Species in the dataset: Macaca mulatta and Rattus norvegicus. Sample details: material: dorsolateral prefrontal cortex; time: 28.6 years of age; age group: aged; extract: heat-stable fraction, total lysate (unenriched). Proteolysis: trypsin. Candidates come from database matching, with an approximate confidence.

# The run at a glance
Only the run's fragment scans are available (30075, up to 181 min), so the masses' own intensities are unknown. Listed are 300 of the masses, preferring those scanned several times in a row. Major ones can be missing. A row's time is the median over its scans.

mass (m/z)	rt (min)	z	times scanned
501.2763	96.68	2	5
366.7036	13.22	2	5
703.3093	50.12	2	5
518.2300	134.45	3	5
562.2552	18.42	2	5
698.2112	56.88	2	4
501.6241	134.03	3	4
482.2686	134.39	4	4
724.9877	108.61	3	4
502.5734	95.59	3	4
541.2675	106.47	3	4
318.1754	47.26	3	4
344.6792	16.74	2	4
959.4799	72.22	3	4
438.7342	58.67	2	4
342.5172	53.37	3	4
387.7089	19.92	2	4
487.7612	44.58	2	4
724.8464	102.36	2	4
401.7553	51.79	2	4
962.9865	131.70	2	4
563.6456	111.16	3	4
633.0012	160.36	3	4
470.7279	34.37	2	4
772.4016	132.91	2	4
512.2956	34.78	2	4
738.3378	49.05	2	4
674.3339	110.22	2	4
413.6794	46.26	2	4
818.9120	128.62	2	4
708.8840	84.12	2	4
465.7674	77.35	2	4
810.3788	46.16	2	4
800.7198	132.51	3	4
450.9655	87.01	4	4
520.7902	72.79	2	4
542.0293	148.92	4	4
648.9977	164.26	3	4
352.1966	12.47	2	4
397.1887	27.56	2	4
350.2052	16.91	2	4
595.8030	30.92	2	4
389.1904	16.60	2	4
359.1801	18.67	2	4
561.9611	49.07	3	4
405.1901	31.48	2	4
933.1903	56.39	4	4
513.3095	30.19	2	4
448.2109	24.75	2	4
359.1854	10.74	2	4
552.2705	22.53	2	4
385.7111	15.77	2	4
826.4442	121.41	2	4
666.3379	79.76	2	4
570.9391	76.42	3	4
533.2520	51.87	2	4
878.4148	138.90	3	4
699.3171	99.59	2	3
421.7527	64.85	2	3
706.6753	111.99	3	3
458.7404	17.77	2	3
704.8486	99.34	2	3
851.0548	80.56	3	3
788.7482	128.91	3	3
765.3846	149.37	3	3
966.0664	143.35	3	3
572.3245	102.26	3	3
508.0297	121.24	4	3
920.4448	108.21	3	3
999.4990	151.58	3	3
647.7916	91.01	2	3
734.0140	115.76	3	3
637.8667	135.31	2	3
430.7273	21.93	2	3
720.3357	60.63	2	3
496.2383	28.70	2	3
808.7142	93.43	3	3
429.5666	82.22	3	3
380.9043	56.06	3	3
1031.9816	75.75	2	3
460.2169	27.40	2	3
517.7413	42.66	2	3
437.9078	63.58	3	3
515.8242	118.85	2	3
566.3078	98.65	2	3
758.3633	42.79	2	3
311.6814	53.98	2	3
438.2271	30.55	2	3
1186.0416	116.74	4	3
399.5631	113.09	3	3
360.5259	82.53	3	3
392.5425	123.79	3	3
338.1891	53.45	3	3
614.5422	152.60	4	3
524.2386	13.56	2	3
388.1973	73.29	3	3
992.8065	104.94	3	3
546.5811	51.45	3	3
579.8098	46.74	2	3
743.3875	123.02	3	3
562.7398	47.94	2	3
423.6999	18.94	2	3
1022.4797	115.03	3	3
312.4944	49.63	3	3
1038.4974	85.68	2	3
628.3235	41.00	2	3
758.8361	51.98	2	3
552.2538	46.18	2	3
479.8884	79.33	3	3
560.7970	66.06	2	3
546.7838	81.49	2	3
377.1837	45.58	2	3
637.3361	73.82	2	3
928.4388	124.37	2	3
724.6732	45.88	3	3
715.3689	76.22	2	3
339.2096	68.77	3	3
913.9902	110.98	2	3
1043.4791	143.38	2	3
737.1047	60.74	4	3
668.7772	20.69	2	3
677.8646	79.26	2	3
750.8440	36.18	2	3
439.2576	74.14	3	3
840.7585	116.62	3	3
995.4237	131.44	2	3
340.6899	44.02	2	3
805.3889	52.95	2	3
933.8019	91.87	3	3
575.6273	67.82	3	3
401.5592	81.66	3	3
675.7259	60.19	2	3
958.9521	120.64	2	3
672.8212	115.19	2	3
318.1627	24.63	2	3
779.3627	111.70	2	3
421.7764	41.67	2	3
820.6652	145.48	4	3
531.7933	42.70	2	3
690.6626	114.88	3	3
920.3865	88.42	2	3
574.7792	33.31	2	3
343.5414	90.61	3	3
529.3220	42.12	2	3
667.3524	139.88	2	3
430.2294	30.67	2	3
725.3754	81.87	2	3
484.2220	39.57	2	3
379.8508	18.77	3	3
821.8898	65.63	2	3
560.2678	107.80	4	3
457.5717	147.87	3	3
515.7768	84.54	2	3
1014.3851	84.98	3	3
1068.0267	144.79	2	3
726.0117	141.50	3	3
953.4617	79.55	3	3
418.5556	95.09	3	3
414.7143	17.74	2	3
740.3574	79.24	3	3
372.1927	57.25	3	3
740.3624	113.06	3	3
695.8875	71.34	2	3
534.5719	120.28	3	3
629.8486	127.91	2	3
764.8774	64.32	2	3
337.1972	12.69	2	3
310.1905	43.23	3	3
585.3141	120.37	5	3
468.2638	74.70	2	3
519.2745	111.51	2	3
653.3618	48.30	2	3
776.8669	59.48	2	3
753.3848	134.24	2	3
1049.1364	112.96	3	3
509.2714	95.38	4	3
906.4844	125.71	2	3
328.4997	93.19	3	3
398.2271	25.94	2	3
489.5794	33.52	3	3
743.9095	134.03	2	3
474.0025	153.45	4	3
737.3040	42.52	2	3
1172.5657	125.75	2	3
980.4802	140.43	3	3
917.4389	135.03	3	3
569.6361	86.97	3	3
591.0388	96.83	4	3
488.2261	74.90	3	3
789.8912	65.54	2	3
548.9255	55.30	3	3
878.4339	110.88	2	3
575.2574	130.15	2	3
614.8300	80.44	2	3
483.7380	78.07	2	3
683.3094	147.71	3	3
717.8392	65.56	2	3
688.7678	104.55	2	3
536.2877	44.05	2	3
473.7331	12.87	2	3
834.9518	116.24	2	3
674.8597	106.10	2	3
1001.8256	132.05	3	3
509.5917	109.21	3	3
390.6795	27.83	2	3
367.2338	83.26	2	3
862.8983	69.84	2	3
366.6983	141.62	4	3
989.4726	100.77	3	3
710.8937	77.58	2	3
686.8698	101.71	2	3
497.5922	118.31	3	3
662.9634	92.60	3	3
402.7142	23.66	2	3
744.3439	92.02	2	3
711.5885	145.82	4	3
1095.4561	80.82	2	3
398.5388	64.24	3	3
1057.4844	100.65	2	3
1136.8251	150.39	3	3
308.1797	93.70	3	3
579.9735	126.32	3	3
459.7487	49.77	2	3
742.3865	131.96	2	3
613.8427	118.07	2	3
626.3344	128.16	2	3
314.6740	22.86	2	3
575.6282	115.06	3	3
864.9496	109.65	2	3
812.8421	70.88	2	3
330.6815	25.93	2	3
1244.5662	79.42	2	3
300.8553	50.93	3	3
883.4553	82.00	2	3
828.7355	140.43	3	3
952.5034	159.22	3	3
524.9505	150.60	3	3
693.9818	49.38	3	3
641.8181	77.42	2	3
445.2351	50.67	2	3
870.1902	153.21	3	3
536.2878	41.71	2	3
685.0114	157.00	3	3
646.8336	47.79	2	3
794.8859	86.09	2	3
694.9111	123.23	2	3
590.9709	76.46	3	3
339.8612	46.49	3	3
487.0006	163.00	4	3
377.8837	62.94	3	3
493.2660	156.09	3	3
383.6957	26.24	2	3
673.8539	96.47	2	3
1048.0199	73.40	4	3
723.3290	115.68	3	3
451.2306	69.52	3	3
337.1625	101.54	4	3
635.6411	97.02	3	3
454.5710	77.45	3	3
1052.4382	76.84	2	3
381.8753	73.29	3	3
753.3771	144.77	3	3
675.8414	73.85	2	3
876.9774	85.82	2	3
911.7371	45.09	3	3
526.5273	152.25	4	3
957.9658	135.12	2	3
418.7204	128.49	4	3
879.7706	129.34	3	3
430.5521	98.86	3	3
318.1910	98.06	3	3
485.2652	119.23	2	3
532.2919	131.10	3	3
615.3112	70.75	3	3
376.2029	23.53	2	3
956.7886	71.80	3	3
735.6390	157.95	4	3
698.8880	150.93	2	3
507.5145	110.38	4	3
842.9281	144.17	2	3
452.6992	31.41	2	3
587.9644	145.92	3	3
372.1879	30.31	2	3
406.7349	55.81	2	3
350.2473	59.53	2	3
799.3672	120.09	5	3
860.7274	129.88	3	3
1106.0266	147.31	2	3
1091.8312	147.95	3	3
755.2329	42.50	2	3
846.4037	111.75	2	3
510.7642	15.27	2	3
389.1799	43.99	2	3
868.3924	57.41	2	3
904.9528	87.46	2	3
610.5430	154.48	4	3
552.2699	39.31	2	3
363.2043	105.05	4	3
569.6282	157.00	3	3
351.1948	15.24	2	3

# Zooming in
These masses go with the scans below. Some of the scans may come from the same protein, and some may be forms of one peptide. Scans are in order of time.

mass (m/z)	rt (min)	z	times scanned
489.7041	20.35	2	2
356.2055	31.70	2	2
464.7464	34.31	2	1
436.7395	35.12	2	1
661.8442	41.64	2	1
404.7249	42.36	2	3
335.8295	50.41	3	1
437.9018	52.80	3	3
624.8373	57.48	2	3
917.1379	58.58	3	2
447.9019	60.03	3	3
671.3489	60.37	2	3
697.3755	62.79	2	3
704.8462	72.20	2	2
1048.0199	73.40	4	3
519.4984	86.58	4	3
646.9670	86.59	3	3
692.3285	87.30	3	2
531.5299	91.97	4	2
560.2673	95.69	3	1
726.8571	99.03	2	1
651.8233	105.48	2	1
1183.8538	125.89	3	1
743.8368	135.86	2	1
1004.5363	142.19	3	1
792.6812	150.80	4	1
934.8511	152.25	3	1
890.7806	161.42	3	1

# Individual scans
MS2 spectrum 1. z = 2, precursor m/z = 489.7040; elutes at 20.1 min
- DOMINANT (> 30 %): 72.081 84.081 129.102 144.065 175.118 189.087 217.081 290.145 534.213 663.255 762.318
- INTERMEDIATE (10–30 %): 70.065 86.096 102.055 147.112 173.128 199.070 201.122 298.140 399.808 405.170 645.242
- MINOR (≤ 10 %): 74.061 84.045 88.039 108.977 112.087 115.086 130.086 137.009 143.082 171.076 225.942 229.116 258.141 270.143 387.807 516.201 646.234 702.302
Fragment annotation:
y1 +R 175.118
y2 +D 290.145
y3 +D 405.170
y4 +E 534.213
y5 +E 663.255
y6 +V 762.318
b2 +DT 217.081
y4-H2O 516.201
y5-H2O 645.242
y5-NH3 646.234
b2-H2O 199.070
b3-H2O 298.140
a1 88.039
a2 189.087
internal TV-CO 173.128
internal TV 201.122
internal VE 229.116
Imm-V 72.081
Imm-T 74.061
Imm-E-H2O 84.045
Imm-E 102.055
Imm-R-NH3 112.087
Match: DTVEEDDR
P(correct): 99%
Source protein: Bassoon presynaptic cytomatrix protein (BSN, F7G7A7)

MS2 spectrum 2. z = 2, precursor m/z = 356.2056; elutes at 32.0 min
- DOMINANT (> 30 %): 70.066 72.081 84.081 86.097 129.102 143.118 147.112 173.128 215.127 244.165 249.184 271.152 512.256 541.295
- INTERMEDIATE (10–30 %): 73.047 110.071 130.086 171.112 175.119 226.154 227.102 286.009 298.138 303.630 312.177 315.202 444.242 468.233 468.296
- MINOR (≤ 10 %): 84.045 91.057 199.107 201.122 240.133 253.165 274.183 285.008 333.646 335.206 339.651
Fragment annotation:
y1 +K 147.112
y2 +P 244.165
y3 +A 315.202
y4 +E 444.242
y5 +P 541.295
y5(2+) 271.152
b2 +AV 171.112
y1-H2O 129.102
y1-NH3 130.086
y2-H2O 226.154
a2 143.118
internal PE-CO 199.107
internal PE 227.102
internal PEA 298.138
Imm-P 70.066
Imm-V 72.081
Imm-E-H2O 84.045
Imm-K-NH3 84.081
Match: AVPEAPK
P(correct): 85%
Source protein: Bassoon presynaptic cytomatrix protein (BSN, F7G7A7)

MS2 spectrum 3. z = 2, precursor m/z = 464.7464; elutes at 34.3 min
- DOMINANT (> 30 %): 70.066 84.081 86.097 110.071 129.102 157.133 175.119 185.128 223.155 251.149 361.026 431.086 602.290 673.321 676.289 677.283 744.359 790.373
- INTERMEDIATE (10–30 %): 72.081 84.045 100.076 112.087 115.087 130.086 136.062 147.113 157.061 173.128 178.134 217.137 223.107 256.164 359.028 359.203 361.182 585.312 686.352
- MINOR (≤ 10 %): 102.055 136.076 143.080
Fragment annotation:
y1 +R 175.119
y3 +SP 359.203
y6 +GAD 602.290
y7 +A 673.321
y8 +A 744.359
b2 +AL 185.128
b3 +A 256.164
a2 157.133
Imm-P 70.066
Imm-L/I 86.097
Imm-R-NH3 112.087
Match: ALAAGADSPR
P(correct): 99%
Source protein: Septin-1 (TBC1D10B, F6SZC3)

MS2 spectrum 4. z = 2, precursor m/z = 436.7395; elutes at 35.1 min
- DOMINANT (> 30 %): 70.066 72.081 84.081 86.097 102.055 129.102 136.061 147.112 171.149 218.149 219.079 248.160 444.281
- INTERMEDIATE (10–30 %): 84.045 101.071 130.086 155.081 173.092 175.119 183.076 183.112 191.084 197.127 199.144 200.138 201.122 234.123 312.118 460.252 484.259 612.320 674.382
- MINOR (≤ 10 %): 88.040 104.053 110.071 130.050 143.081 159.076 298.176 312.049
Fragment annotation:
y1 +K 147.112
y2 +T 248.160
y4 +PV 444.281
y1-H2O 129.102
y1-NH3 130.086
b2-H2O 183.076
b3-H2O 312.118
a1 102.055
a2 173.092
internal PVT 298.176
Imm-P 70.066
Imm-V 72.081
Imm-E-H2O 84.045
Imm-K-NH3 84.081
Match: EAEVPVTK
P(correct): 90%
Source protein: BSD domain containing 1 (BSDC1, F7CY03)

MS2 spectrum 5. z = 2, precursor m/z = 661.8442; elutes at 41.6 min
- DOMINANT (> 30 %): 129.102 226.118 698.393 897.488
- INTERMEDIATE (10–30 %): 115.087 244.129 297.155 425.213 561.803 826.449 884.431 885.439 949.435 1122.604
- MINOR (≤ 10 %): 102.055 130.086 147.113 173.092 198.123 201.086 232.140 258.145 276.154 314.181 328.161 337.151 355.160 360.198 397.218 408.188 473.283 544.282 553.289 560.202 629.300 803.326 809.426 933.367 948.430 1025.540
Fragment annotation:
y2 +GR 232.140
y3 +Q 360.198
y4 +L 473.283
y6 +PQ 698.393
y7 +Q 826.449
y8 +A 897.488
y9 +Q 1025.540
y10 +P 1122.604
y10(2+) 561.803
b2 +AE 201.086
y7-NH3 809.426
y10-NH3(2+) 553.289
b4-H2O 408.188
a2 173.092
internal PQ-CO 198.123
internal PQ 226.118
internal PQA 297.155
internal QAQ 328.161
internal EPQ-H2O 337.151
internal EPQ 355.160
internal PQAQ 425.213
Imm-E 102.055
Match: AEPQAQPQLQGR
P(correct): 99%
Source protein: Bassoon presynaptic cytomatrix protein (BSN, F7G7A7)

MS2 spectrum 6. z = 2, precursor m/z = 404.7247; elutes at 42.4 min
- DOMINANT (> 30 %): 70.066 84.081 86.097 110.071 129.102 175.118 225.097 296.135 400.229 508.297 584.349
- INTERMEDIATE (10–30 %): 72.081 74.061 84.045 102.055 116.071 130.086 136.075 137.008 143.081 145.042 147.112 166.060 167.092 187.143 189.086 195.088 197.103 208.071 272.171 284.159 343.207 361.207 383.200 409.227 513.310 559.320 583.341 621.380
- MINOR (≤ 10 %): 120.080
Fragment annotation:
y1 +R 175.118
y4 +PGA 400.229
y5 +L 513.310
y6 +A 584.349
y7(2+) +H 361.207
b2 +SH 225.097
b3 +A 296.135
y4-NH3 383.200
a2 197.103
Imm-P 70.066
Imm-L/I 86.097
Imm-H 110.071
Match: SHALPGAR
P(correct): 99%
Source protein: Bassoon presynaptic cytomatrix protein (BSN, F7G7A7)

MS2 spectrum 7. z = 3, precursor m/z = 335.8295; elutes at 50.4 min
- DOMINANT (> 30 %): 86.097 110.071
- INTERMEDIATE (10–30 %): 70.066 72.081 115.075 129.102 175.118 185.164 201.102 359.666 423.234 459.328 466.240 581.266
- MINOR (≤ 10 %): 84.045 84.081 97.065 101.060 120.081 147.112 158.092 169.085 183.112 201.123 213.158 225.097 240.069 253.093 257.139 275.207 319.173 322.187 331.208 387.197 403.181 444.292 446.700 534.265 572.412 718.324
Fragment annotation:
y1 +R 175.118
y3 +SG 319.173
y4 +F 466.240
y5 +D 581.266
y6 +H 718.324
y6(2+) 359.666
y7(2+) +S 403.181
y8(2+) +S 446.700
b2 +LS 201.123
y1-NH3 158.092
b2-H2O 183.112
internal SH 225.097
internal HD 253.093
Imm-L/I 86.097
Imm-H 110.071
Imm-F 120.081
Match: LSSHDFSGR
P(correct): 99%
Source protein: Bassoon presynaptic cytomatrix protein (BSN, F7G7A7)

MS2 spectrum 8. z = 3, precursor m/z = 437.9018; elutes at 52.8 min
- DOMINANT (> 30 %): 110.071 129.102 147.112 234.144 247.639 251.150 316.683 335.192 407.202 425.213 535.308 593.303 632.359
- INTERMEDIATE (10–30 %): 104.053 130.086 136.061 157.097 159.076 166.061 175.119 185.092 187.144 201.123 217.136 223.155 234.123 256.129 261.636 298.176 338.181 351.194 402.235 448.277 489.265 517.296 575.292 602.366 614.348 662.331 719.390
Fragment annotation:
y1 +K 147.112
y2 +S 234.144
y3 +T 335.192
y4 +L 448.277
y5 +S 535.308
y6 +P 632.359
y6(2+) 316.683
y7 +S 719.390
b2 +LH 251.150
b3 +S 338.181
b4 +S 425.213
b5(2+) +P 261.636
b6 +A 593.303
y1-H2O 129.102
y1-NH3 130.086
y5-H2O 517.296
y6-H2O 614.348
y7-H2O(2+) 351.194
b4-H2O 407.202
b6-H2O 575.292
a2 223.155
internal SP-CO 157.097
internal AS 159.076
internal SP 185.092
internal SL 201.123
internal SPA 256.129
internal PSL 298.176
Imm-H 110.071
Match: LHSSPASPSLTSK
P(correct): 99%
Source protein: Bassoon presynaptic cytomatrix protein (BSN, F7G7A7)

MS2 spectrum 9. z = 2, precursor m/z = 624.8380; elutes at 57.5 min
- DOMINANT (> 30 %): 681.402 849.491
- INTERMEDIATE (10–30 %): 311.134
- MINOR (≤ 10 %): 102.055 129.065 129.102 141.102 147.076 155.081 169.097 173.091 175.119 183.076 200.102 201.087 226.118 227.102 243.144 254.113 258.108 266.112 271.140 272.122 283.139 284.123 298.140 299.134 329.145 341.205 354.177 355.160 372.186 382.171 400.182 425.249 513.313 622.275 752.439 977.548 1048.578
Fragment annotation:
y1 +R 175.119
y5 513.313
y7 +PA 681.402
y7(2+) 341.205
y8 +A 752.439
y9 +P 849.491
y9(2+) 425.249
y11 +GA 977.548
y12 +A 1048.578
b2 +EA 201.087
b3 +A 272.122
b4 +G 329.145
b5 +A 400.182
b2-H2O 183.076
b3-H2O 254.113
b4-H2O 311.134
b5-H2O 382.171
a1 102.055
a2 173.091
a5 372.186
internal AG 129.065
internal AP-CO 141.102
internal AP 169.097
internal AAG 200.102
internal GAP 226.118
internal AAGA 271.140
Match: EAAGAPAPAPLAGR
P(correct): 99%
Source protein: Bassoon presynaptic cytomatrix protein (BSN, F7G7A7)

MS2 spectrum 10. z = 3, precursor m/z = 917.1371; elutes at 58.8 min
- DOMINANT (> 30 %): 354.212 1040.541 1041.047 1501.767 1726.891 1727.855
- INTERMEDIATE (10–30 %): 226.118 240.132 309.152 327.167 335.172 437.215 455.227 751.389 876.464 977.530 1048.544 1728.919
Fragment annotation:
y9 876.464
y10 +T 977.530
y11 +A 1048.544
y16 1501.767
y16(2+) 751.389
y18 +PQ 1726.891
y22(2+) 1040.541
b6 455.227
b6-H2O 437.215
internal QP 226.118
internal APA 240.132
internal SAPA 327.167
internal KPQ 354.212
y22(2+) 13C 1041.047
Match: GSAPAASQPAGKPQPGPTTATGPQPAGPPR
P(correct): 60%
Source protein: Bassoon presynaptic cytomatrix protein (BSN, F7G7A7), if the peptide is right

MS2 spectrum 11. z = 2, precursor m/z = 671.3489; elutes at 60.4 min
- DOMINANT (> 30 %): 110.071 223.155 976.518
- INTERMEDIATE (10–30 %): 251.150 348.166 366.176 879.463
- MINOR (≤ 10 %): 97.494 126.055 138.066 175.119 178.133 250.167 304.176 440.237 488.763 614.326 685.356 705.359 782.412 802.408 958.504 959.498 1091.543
Fragment annotation:
y1 +R 175.119
y5 614.326
y6 +A 685.356
y7 +P 782.412
y8 +P 879.463
y8(2+) 440.237
y9 +P 976.518
y9(2+) 488.763
y10 +D 1091.543
b2 +HI 251.150
b3 +D 366.176
y9-H2O 958.504
y9-NH3 959.498
b3-H2O 348.166
a2 223.155
Imm-H 110.071
Match: HIDPPPAPVQDR
P(correct): 99%
Source protein: Microtubule-associated protein 1B (EGK_16567, G7MU92)

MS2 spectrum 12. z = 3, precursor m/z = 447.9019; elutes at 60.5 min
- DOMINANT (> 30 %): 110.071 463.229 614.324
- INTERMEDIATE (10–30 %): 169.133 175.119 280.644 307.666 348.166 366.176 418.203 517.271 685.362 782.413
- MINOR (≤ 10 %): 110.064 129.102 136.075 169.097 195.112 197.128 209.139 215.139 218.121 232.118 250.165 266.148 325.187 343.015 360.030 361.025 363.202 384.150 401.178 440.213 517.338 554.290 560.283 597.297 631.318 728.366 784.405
Same neutral mass as scan 11, in a different charge state and at about the same time. Recurring here: scan 11's b3, y1, y5, y6 and y7.
Fragment annotation:
y1 +R 175.119
y3 +QD 418.203
y4 +V 517.271
y5 +P 614.324
y5(2+) 307.666
y6 +A 685.362
y7 +P 782.413
b3 +HID 366.176
b4 +P 463.229
b4(2+) 232.118
b5 +P 560.283
b5(2+) 280.644
b7 +PA 728.366
y3-NH3 401.178
y5-NH3 597.297
b3-H2O 348.166
internal PA 169.097
internal PV-CO 169.133
internal PP 195.112
internal PV 197.128
internal PPA 266.148
internal PVQ 325.187
internal PPPA 363.202
internal PVQD 440.213
Imm-H 110.071
Match: HIDPPPAPVQDR
P(correct): 99%
Source protein: Microtubule-associated protein 1B (EGK_16567, G7MU92)

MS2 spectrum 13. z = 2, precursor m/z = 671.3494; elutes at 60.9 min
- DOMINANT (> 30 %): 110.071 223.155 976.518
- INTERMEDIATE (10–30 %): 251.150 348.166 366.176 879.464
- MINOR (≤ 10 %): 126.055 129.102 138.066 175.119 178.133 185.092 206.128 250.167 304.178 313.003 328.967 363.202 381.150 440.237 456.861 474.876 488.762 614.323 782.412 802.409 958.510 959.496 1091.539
The same neutral mass as scan 12, at another charge and at about the same time. The peaks in common include scan 12's b3, y1, y5 and y7.
Fragment annotation:
y1 +R 175.119
y5 614.323
y7 +PA 782.412
y8 +P 879.464
y8(2+) 440.237
y9 +P 976.518
y9(2+) 488.762
y10 +D 1091.539
b2 +HI 251.150
b3 +D 366.176
y9-H2O 958.510
y9-NH3 959.496
b3-H2O 348.166
a2 223.155
internal PPPA 363.202
Imm-H 110.071
Match: HIDPPPAPVQDR
P(correct): 99%
Source protein: Microtubule-associated protein 1B (EGK_16567, G7MU92)

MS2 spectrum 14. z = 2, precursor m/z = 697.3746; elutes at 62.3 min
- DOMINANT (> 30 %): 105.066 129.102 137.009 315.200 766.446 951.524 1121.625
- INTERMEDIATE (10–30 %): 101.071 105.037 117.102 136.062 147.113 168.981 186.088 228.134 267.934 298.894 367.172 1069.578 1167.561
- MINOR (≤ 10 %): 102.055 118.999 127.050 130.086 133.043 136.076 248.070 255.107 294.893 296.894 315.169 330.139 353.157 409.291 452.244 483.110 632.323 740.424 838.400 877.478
Fragment annotation:
y1 +K 147.113
y3 +PA 315.200
y8 766.446
y10 +GQ 951.524
y12 +GL 1121.625
b4 330.139
y1-H2O 129.102
y1-NH3 130.086
y9-NH3 877.478
b2-H2O 127.050
b3-H2O 255.107
internal GLG 228.134
Imm-Q 101.071
Match: GSQGLGQPSGPLPAK
P(correct): 90%
Source protein: Bassoon presynaptic cytomatrix protein (BSN, F7G7A7)

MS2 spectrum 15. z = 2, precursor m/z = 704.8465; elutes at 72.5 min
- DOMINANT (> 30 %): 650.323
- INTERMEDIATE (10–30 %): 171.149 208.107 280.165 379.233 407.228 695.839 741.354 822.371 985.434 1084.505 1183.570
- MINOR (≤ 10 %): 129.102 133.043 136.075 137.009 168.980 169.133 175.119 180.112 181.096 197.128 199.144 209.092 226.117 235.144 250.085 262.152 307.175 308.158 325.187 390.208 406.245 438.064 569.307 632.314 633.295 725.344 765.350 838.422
Fragment annotation:
y1 +R 175.119
y2 +S 262.152
y3 +Q 390.208
y5 +PY 650.323
y6 +D 765.350
y7 +G 822.371
y8 +Y 985.434
y9 +V 1084.505
y10 +V 1183.570
b2 +QP 226.117
b3 +V 325.187
y5-H2O 632.314
y5-NH3 633.295
b2-H2O 208.107
b2-NH3 209.092
b3-H2O 307.175
b3-NH3 308.158
b4-H2O 406.245
b4-NH3 407.228
b5-H2O 569.307
b7-H2O 741.354
p-H2O(2+) 695.839
internal PV-CO 169.133
internal VV-CO 171.149
internal PV 197.128
internal VV 199.144
Imm-Y 136.075
Match: QPVVYGDPYQSR
P(correct): 99%
Source protein: Bassoon presynaptic cytomatrix protein (BSN, F7G7A7)

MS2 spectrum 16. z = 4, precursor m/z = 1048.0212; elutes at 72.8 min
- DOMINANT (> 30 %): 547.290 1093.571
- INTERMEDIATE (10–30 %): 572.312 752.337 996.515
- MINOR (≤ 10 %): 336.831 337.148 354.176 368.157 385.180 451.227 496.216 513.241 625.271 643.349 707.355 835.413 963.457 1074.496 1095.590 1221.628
Fragment annotation:
y5 572.312
y6 +A 643.349
y9 +PQQ 996.515
y10 +P 1093.571
y10(2+) 547.290
y11 +Q 1221.628
b3 +QPQ 354.176
b4 +P 451.227
b8 963.457
b3-NH3 337.148
b9-NH3 1074.496
internal QQQ 385.180
internal QQQQ 513.241
Match: QPQPQQQQQQQQQQQQQQQQQGLGLQPPQQAPTQAR
P(correct): 90%
Source protein: Bassoon presynaptic cytomatrix protein (BSN, F7G7A7)

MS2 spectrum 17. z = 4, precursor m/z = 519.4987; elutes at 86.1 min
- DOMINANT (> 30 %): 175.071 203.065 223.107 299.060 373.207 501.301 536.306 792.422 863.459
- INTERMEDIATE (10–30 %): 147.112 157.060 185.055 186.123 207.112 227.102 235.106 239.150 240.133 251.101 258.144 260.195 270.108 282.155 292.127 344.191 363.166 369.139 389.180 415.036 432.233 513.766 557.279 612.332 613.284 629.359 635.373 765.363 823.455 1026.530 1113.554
Fragment annotation:
y1 +K 147.112
y3 +PE 373.207
y4 +K 501.301
y5 +Q 629.359
y6 +Y 792.422
y7 +A 863.459
y7(2+) 432.233
y8 +Y 1026.530
y8(2+) 513.766
y9 +S 1113.554
y9(2+) 557.279
y13(2+) 765.363
b2 +DS 203.065
b5(2+) +GGK 223.107
y2-H2O 258.144
y5-NH3 612.332
b2-H2O 185.055
a2 175.071
internal GK 186.123
internal FS-CO 207.112
internal PE 227.102
internal FS 235.106
internal SY 251.101
internal PGD 270.108
internal YQ 292.127
internal GGKT 344.191
internal AYQ 363.166
Match: DSGGKTPGDFSYAYQKPEK
P(correct): 99%
Source protein: Microtubule-associated protein 1B (EGK_16567, G7MU92)

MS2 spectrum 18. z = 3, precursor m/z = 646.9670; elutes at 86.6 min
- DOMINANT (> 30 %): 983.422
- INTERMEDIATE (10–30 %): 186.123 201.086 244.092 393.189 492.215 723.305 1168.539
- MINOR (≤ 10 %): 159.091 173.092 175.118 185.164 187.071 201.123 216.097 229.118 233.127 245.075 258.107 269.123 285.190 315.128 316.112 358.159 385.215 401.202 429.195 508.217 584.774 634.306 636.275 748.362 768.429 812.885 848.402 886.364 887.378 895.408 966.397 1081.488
Fragment annotation:
y1 +R 175.118
y3 +MS 393.189
y4 +D 508.217
y5 +Q 636.275
y6 +S 723.305
y7 +Y 886.364
y8 +P 983.422
y8(2+) 492.215
y10 +GK 1168.539
y10(2+) 584.774
y11(2+) +V 634.306
y13(2+) +DL 748.362
y14(2+) +E 812.885
y15(2+) +A 848.402
b3 +GGE 244.092
b4 +A 315.128
y8-NH3 966.397
a3 216.097
internal EA-CO 173.092
internal GK 186.123
internal GE 187.071
internal EA 201.086
internal DL-CO 201.123
internal DL 229.118
internal ED 245.075
internal GEA 258.107
internal VGK 285.190
internal AED 316.112
internal EDL 358.159
internal AEDL 429.195
Match: GGEAEDLVGKPYSQDMSR
P(correct): 99%
Source protein: Bassoon presynaptic cytomatrix protein (BSN, F7G7A7)

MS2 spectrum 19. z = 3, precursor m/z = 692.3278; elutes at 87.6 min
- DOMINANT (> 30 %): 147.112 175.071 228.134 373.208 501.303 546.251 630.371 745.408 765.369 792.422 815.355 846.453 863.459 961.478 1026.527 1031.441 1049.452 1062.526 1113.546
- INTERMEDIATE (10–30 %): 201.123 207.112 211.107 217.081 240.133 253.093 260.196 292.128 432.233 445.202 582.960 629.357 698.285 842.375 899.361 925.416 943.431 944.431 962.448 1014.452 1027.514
Same neutral mass as scan 17, at another charge. Recurring here: scan 17's y4, y5, y6, y7, y7(2+), y8, y9 and y13(2+).
Fragment annotation:
y1 +K 147.112
y3 +PE 373.208
y4 +K 501.303
y5 +Q 629.357
y6 +Y 792.422
y7 +A 863.459
y7(2+) 432.233
y8 +Y 1026.527
y9 +S 1113.546
y13(2+) 765.369
b5 445.202
b6 +T 546.251
b9 +PGD 815.355
b11 +FS 1049.452
b11-H2O 1031.441
a2 175.071
internal YQ 292.128
Match: DSGGKTPGDFSYAYQKPEK
P(correct): 99%
Source protein: Microtubule-associated protein 1B (EGK_16567, G7MU92)

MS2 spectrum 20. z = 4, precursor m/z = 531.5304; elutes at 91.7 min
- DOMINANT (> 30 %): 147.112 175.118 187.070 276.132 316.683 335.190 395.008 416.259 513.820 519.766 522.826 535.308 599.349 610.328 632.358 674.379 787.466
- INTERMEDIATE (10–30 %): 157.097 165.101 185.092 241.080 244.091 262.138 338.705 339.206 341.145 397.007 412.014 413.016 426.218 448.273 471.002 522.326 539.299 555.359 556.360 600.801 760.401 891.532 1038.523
Relative to scan 8, this peptide measures about 811.41 Da heavier. Shared peaks include scan 8's y1, y3, y4, y5, y6 and y6(2+).
Fragment annotation:
y1 +K 147.112
y3 +TS 335.190
y4 +L 448.273
y5 +S 535.308
y6 +P 632.358
y6(2+) 316.683
b3-H2O 341.145
Match: ETQDPLKLHSSPASPSLTSK
P(correct): 90%
Source protein: Bassoon presynaptic cytomatrix protein (BSN, F7G7A7)

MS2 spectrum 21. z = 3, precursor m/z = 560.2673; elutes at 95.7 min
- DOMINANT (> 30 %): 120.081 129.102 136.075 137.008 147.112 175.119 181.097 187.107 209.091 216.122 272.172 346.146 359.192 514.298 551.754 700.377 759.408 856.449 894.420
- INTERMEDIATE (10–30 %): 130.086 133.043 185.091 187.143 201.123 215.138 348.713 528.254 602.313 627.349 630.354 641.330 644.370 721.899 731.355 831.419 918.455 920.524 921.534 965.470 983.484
Fragment annotation: -
Match: unidentified

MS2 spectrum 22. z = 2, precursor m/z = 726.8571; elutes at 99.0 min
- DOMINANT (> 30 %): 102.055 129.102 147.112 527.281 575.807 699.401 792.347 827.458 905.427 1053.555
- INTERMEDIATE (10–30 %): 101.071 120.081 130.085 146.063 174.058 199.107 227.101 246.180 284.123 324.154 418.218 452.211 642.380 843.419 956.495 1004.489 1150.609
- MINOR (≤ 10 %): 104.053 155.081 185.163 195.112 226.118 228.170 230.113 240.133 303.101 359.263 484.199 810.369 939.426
Fragment annotation:
y1 +K 147.112
y2 +V 246.180
y3 +I 359.263
y6 +PGE 642.380
y7 +G 699.401
y9 +GA 827.458
y10 +E 956.495
y11 +P 1053.555
y11(2+) 527.281
y12 +P 1150.609
y12(2+) 575.807
b1 +(ac)-M 174.058
b2 +E 303.101
y1-H2O 129.102
y1-NH3 130.085
y2-H2O 228.170
a1 146.063
internal GP 155.081
internal PP 195.112
internal EP-CO 199.107
internal AGP 226.118
internal EP 227.101
internal PEG 284.123
internal EPP 324.154
internal PPEGA 452.211
Imm-E 102.055
Imm-M 104.053
Match: (ac)-MEPPEGAGPGEIVK
P(correct): 99%
Source protein: Dysbindin domain-containing protein 1 (DBNDD1, F6X5B9)

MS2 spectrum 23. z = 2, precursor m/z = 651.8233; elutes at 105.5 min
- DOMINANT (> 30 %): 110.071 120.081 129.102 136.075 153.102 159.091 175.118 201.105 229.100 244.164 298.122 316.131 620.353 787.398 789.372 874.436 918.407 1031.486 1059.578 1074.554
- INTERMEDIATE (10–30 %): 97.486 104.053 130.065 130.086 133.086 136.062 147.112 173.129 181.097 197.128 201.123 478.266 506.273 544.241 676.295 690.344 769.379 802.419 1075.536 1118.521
Fragment annotation:
y1 +K 147.112
y2 +P 244.164
y4 +FS 478.266
y6 +PD 690.344
y7 +P 787.398
y8 +S 874.436
y10 +SI 1074.554
b2 +PM 229.100
b3 +S 316.131
y1-H2O 129.102
y1-NH3 130.086
y7-H2O 769.379
b3-H2O 298.122
a2 201.105
internal SI-CO 173.129
internal SI 201.123
internal PPDFS 544.241
Imm-M 104.053
Imm-F 120.081
Match: PMSISPPDFSPK
P(correct): 99%
Source protein: Microtubule-associated protein 1B (EGK_16567, G7MU92)

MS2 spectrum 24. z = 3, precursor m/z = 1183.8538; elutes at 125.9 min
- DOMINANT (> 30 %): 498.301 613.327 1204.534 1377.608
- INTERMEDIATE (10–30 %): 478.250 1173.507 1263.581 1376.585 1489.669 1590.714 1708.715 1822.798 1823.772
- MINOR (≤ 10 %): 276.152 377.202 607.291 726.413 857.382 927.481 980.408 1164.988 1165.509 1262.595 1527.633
Fragment annotation:
y2 +EK 276.152
y3 +T 377.202
y4 +T 478.250
y5 +E 607.291
y7 +SY 857.382
y10 +PSY 1204.534
y12 +GD 1376.585
y13 +L 1489.669
y14 +T 1590.714
b4 498.301
b5 +D 613.327
b6 +I 726.413
b8 +SN 927.481
b11 +GYD 1262.595
b12 +D 1377.608
b15 +SED 1708.715
b17 +GG 1822.798
b18(2+) +H 980.408
b22(2+) 1173.507
y17-H2O 1823.772
b22-NH3(2+) 1164.988
b28-H2O(2+) 1527.633
Match: RLLDDISNGYDDSEDGGHTLGDPSYSYETTEK
P(correct): 99%
Source protein: Microtubule-associated protein 1B (EGK_16567, G7MU92)

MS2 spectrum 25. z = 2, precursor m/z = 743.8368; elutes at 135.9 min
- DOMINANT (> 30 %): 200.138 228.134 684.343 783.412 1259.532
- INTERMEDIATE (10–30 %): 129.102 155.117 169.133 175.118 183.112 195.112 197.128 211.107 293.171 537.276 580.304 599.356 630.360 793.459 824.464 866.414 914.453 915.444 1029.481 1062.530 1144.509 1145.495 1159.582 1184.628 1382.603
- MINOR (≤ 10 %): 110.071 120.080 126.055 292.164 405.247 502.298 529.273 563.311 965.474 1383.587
Fragment annotation:
y1 +R 175.118
y4 +NTF 537.276
y5 +F 684.343
y6 +V 783.412
y7 +M 914.453
y8 +D 1029.481
y9 +D 1144.509
y10 +D 1259.532
b2 +NL 228.134
b2-NH3 211.107
a2 200.138
Imm-F 120.080
Match: NLDDDMVFNTFR
P(correct): 99%
Source protein: Pro-MCH (EGK_04114, A0A8J8XXT0)

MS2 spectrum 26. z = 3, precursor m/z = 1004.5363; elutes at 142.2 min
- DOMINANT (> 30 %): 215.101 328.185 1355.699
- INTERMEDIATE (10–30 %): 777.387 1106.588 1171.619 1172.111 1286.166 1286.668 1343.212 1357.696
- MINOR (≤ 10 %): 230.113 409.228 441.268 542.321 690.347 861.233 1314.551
Fragment annotation:
y3 +PHR 409.228
y13 1355.699
y23(2+) 1171.619
y25(2+) +TQ 1286.166
b2 +DV 215.101
b3 +L 328.185
b4 +I 441.268
b5 +T 542.321
internal TQ 230.113
y23(2+) 13C 1172.111
y25(2+) 13C 1286.668
Match: DVLITQMGTAQSIGLKPGPVPELGAEPHR
P(correct): 90%
Source protein: Bassoon presynaptic cytomatrix protein (BSN, F7G7A7)

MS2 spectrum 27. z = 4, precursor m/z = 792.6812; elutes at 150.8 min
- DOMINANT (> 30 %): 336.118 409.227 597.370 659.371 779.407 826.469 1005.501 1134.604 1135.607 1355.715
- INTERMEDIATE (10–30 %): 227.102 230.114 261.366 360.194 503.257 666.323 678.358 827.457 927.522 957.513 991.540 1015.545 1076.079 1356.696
Against scan 26, this peptide measures about 156.11 Da heavier. Recurring here: that scan's y3 and y13. Shifted by that mass: that scan's b4 to 597.370 (b5 here).
Fragment annotation:
y3 +PHR 409.227
y6 +GAE 666.323
y7 +L 779.407
y9 +PE 1005.501
y9(2+) 503.257
y13 1355.715
y13(2+) 678.358
y16(2+) +GLK 827.457
y18(2+) +SI 927.522
y19(2+) +Q 991.540
b5 597.370
b7 +TQ 826.469
b8 +M 957.513
internal PE 227.102
internal TQ 230.114
Match: RDVLITQMGTAQSIGLKPGPVPELGAEPHR
P(correct): 90%
Source protein: Bassoon presynaptic cytomatrix protein (BSN, F7G7A7)

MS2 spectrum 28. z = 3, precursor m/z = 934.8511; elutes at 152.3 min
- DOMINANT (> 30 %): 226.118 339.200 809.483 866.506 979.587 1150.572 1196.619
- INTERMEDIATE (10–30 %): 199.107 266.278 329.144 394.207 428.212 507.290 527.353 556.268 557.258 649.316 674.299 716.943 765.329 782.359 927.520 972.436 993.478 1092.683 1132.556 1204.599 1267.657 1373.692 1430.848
Fragment annotation:
y5 527.353
y8 +PQG 809.483
y9 +G 866.506
y10 +L 979.587
y11 +L 1092.683
y14 +PQL 1430.848
b3 +QEA 329.144
b4 +V 428.212
b5 +Q 556.268
b7 +PE 782.359
b7-NH3 765.329
internal QP 226.118
internal PQL 339.200
internal PAPQ 394.207
internal PAPQL 507.290
internal PEPEPV 649.316
Match: QEAVQPEPEPVPAPQLLLGPQGPGLIK
P(correct): 90%
Source protein: Myocardin related transcription factor A (MRTFA, A0A1D5RFM7)

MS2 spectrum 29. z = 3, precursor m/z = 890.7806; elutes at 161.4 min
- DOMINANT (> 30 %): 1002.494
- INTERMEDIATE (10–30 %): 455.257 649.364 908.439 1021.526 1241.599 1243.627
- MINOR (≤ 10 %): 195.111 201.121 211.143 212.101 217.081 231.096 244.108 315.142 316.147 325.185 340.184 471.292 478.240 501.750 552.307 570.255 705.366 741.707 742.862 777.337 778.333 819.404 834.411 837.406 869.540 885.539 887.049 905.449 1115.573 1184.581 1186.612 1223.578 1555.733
Fragment annotation:
y4 478.240
y6 +NI 705.366
y7 +E 834.411
y8 +A 905.449
y9 +P 1002.494
y9(2+) 501.750
y10 +L 1115.573
y11 +A 1186.612
y12 +G 1243.627
b7 570.255
b10 +GPL 837.406
b11 +A 908.439
b12 +L 1021.526
b13 +Y 1184.581
b14 +G 1241.599
b17 +WGA 1555.733
b10-H2O 819.404
b14-H2O 1223.578
internal IS 201.121
internal PL 211.143
internal GW 244.108
internal WGA 315.142
Match: APSAGADGPLALYGWGALPAENISLCR
P(correct): 99%
Source protein: Bassoon presynaptic cytomatrix protein (BSN, F7G7A7)

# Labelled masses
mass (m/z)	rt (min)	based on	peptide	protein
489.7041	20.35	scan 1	DTVEEDDR	BSN
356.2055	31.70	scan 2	AVPEAPK	BSN
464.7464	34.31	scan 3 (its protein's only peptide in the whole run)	ALAAGADSPR	TBC1D10B (rests on one peptide)
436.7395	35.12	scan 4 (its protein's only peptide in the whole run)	EAEVPVTK	BSDC1 (rests on one peptide)
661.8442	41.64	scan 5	AEPQAQPQLQGR	BSN
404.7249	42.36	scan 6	SHALPGAR	BSN
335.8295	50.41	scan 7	LSSHDFSGR	BSN
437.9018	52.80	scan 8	LHSSPASPSLTSK	BSN
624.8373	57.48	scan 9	EAAGAPAPAPLAGR	BSN
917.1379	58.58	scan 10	GSAPAASQPAGKPQPGPTTATGPQPAGPPR (uncertain)	BSN, if the peptide is right
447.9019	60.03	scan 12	HIDPPPAPVQDR	Microtubule-associated protein 1B (G7MU92)
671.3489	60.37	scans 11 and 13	HIDPPPAPVQDR	Microtubule-associated protein 1B (G7MU92)
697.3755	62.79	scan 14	GSQGLGQPSGPLPAK	BSN
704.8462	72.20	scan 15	QPVVYGDPYQSR	BSN
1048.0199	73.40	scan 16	QPQPQQQQQQQQQQQQQQQQQGLGLQPPQQAPTQAR	BSN
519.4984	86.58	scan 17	DSGGKTPGDFSYAYQKPEK	Microtubule-associated protein 1B (G7MU92)
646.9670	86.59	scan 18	GGEAEDLVGKPYSQDMSR	BSN
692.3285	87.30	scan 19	DSGGKTPGDFSYAYQKPEK	Microtubule-associated protein 1B (G7MU92)
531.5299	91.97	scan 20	ETQDPLKLHSSPASPSLTSK	BSN
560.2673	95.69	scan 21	no label	-
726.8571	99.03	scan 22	(ac)-MEPPEGAGPGEIVK	DBNDD1
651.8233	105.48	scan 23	PMSISPPDFSPK	Microtubule-associated protein 1B (G7MU92)
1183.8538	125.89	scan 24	RLLDDISNGYDDSEDGGHTLGDPSYSYETTEK	Microtubule-associated protein 1B (G7MU92)
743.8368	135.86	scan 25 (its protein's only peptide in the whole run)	NLDDDMVFNTFR	Pro-MCH (A0A8J8XXT0) (rests on one peptide)
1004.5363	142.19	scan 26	DVLITQMGTAQSIGLKPGPVPELGAEPHR	BSN
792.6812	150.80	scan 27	RDVLITQMGTAQSIGLKPGPVPELGAEPHR	BSN
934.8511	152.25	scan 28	QEAVQPEPEPVPAPQLLLGPQGPGLIK	MRTFA
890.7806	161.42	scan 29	APSAGADGPLALYGWGALPAENISLCR	BSN

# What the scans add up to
- Scans 1, 2, 5, 6, 7, 8, 9, 14, 15, 16, 18, 20, 26, 27 and 29: 15 peptides of Bassoon presynaptic cytomatrix protein (BSN, F7G7A7). These scans cover residues 336-350, 430-454, 1129-1148, 1398-1424, 1529-1540, 1596-1625, 1633-1640, 2103-2116, 3211-3218, 3237-3245, 3523-3534 and 3559-3594 of its 3722 residues. Scan 10 may belong here too.
- Scans 11, 12, 13, 17, 19, 23 and 24: 4 peptides of Microtubule-associated protein 1B (EGK_16567, G7MU92). These scans cover residues 1616-1627, 1859-1877, 1982-2013 and 2197-2208 of its 2468 residues.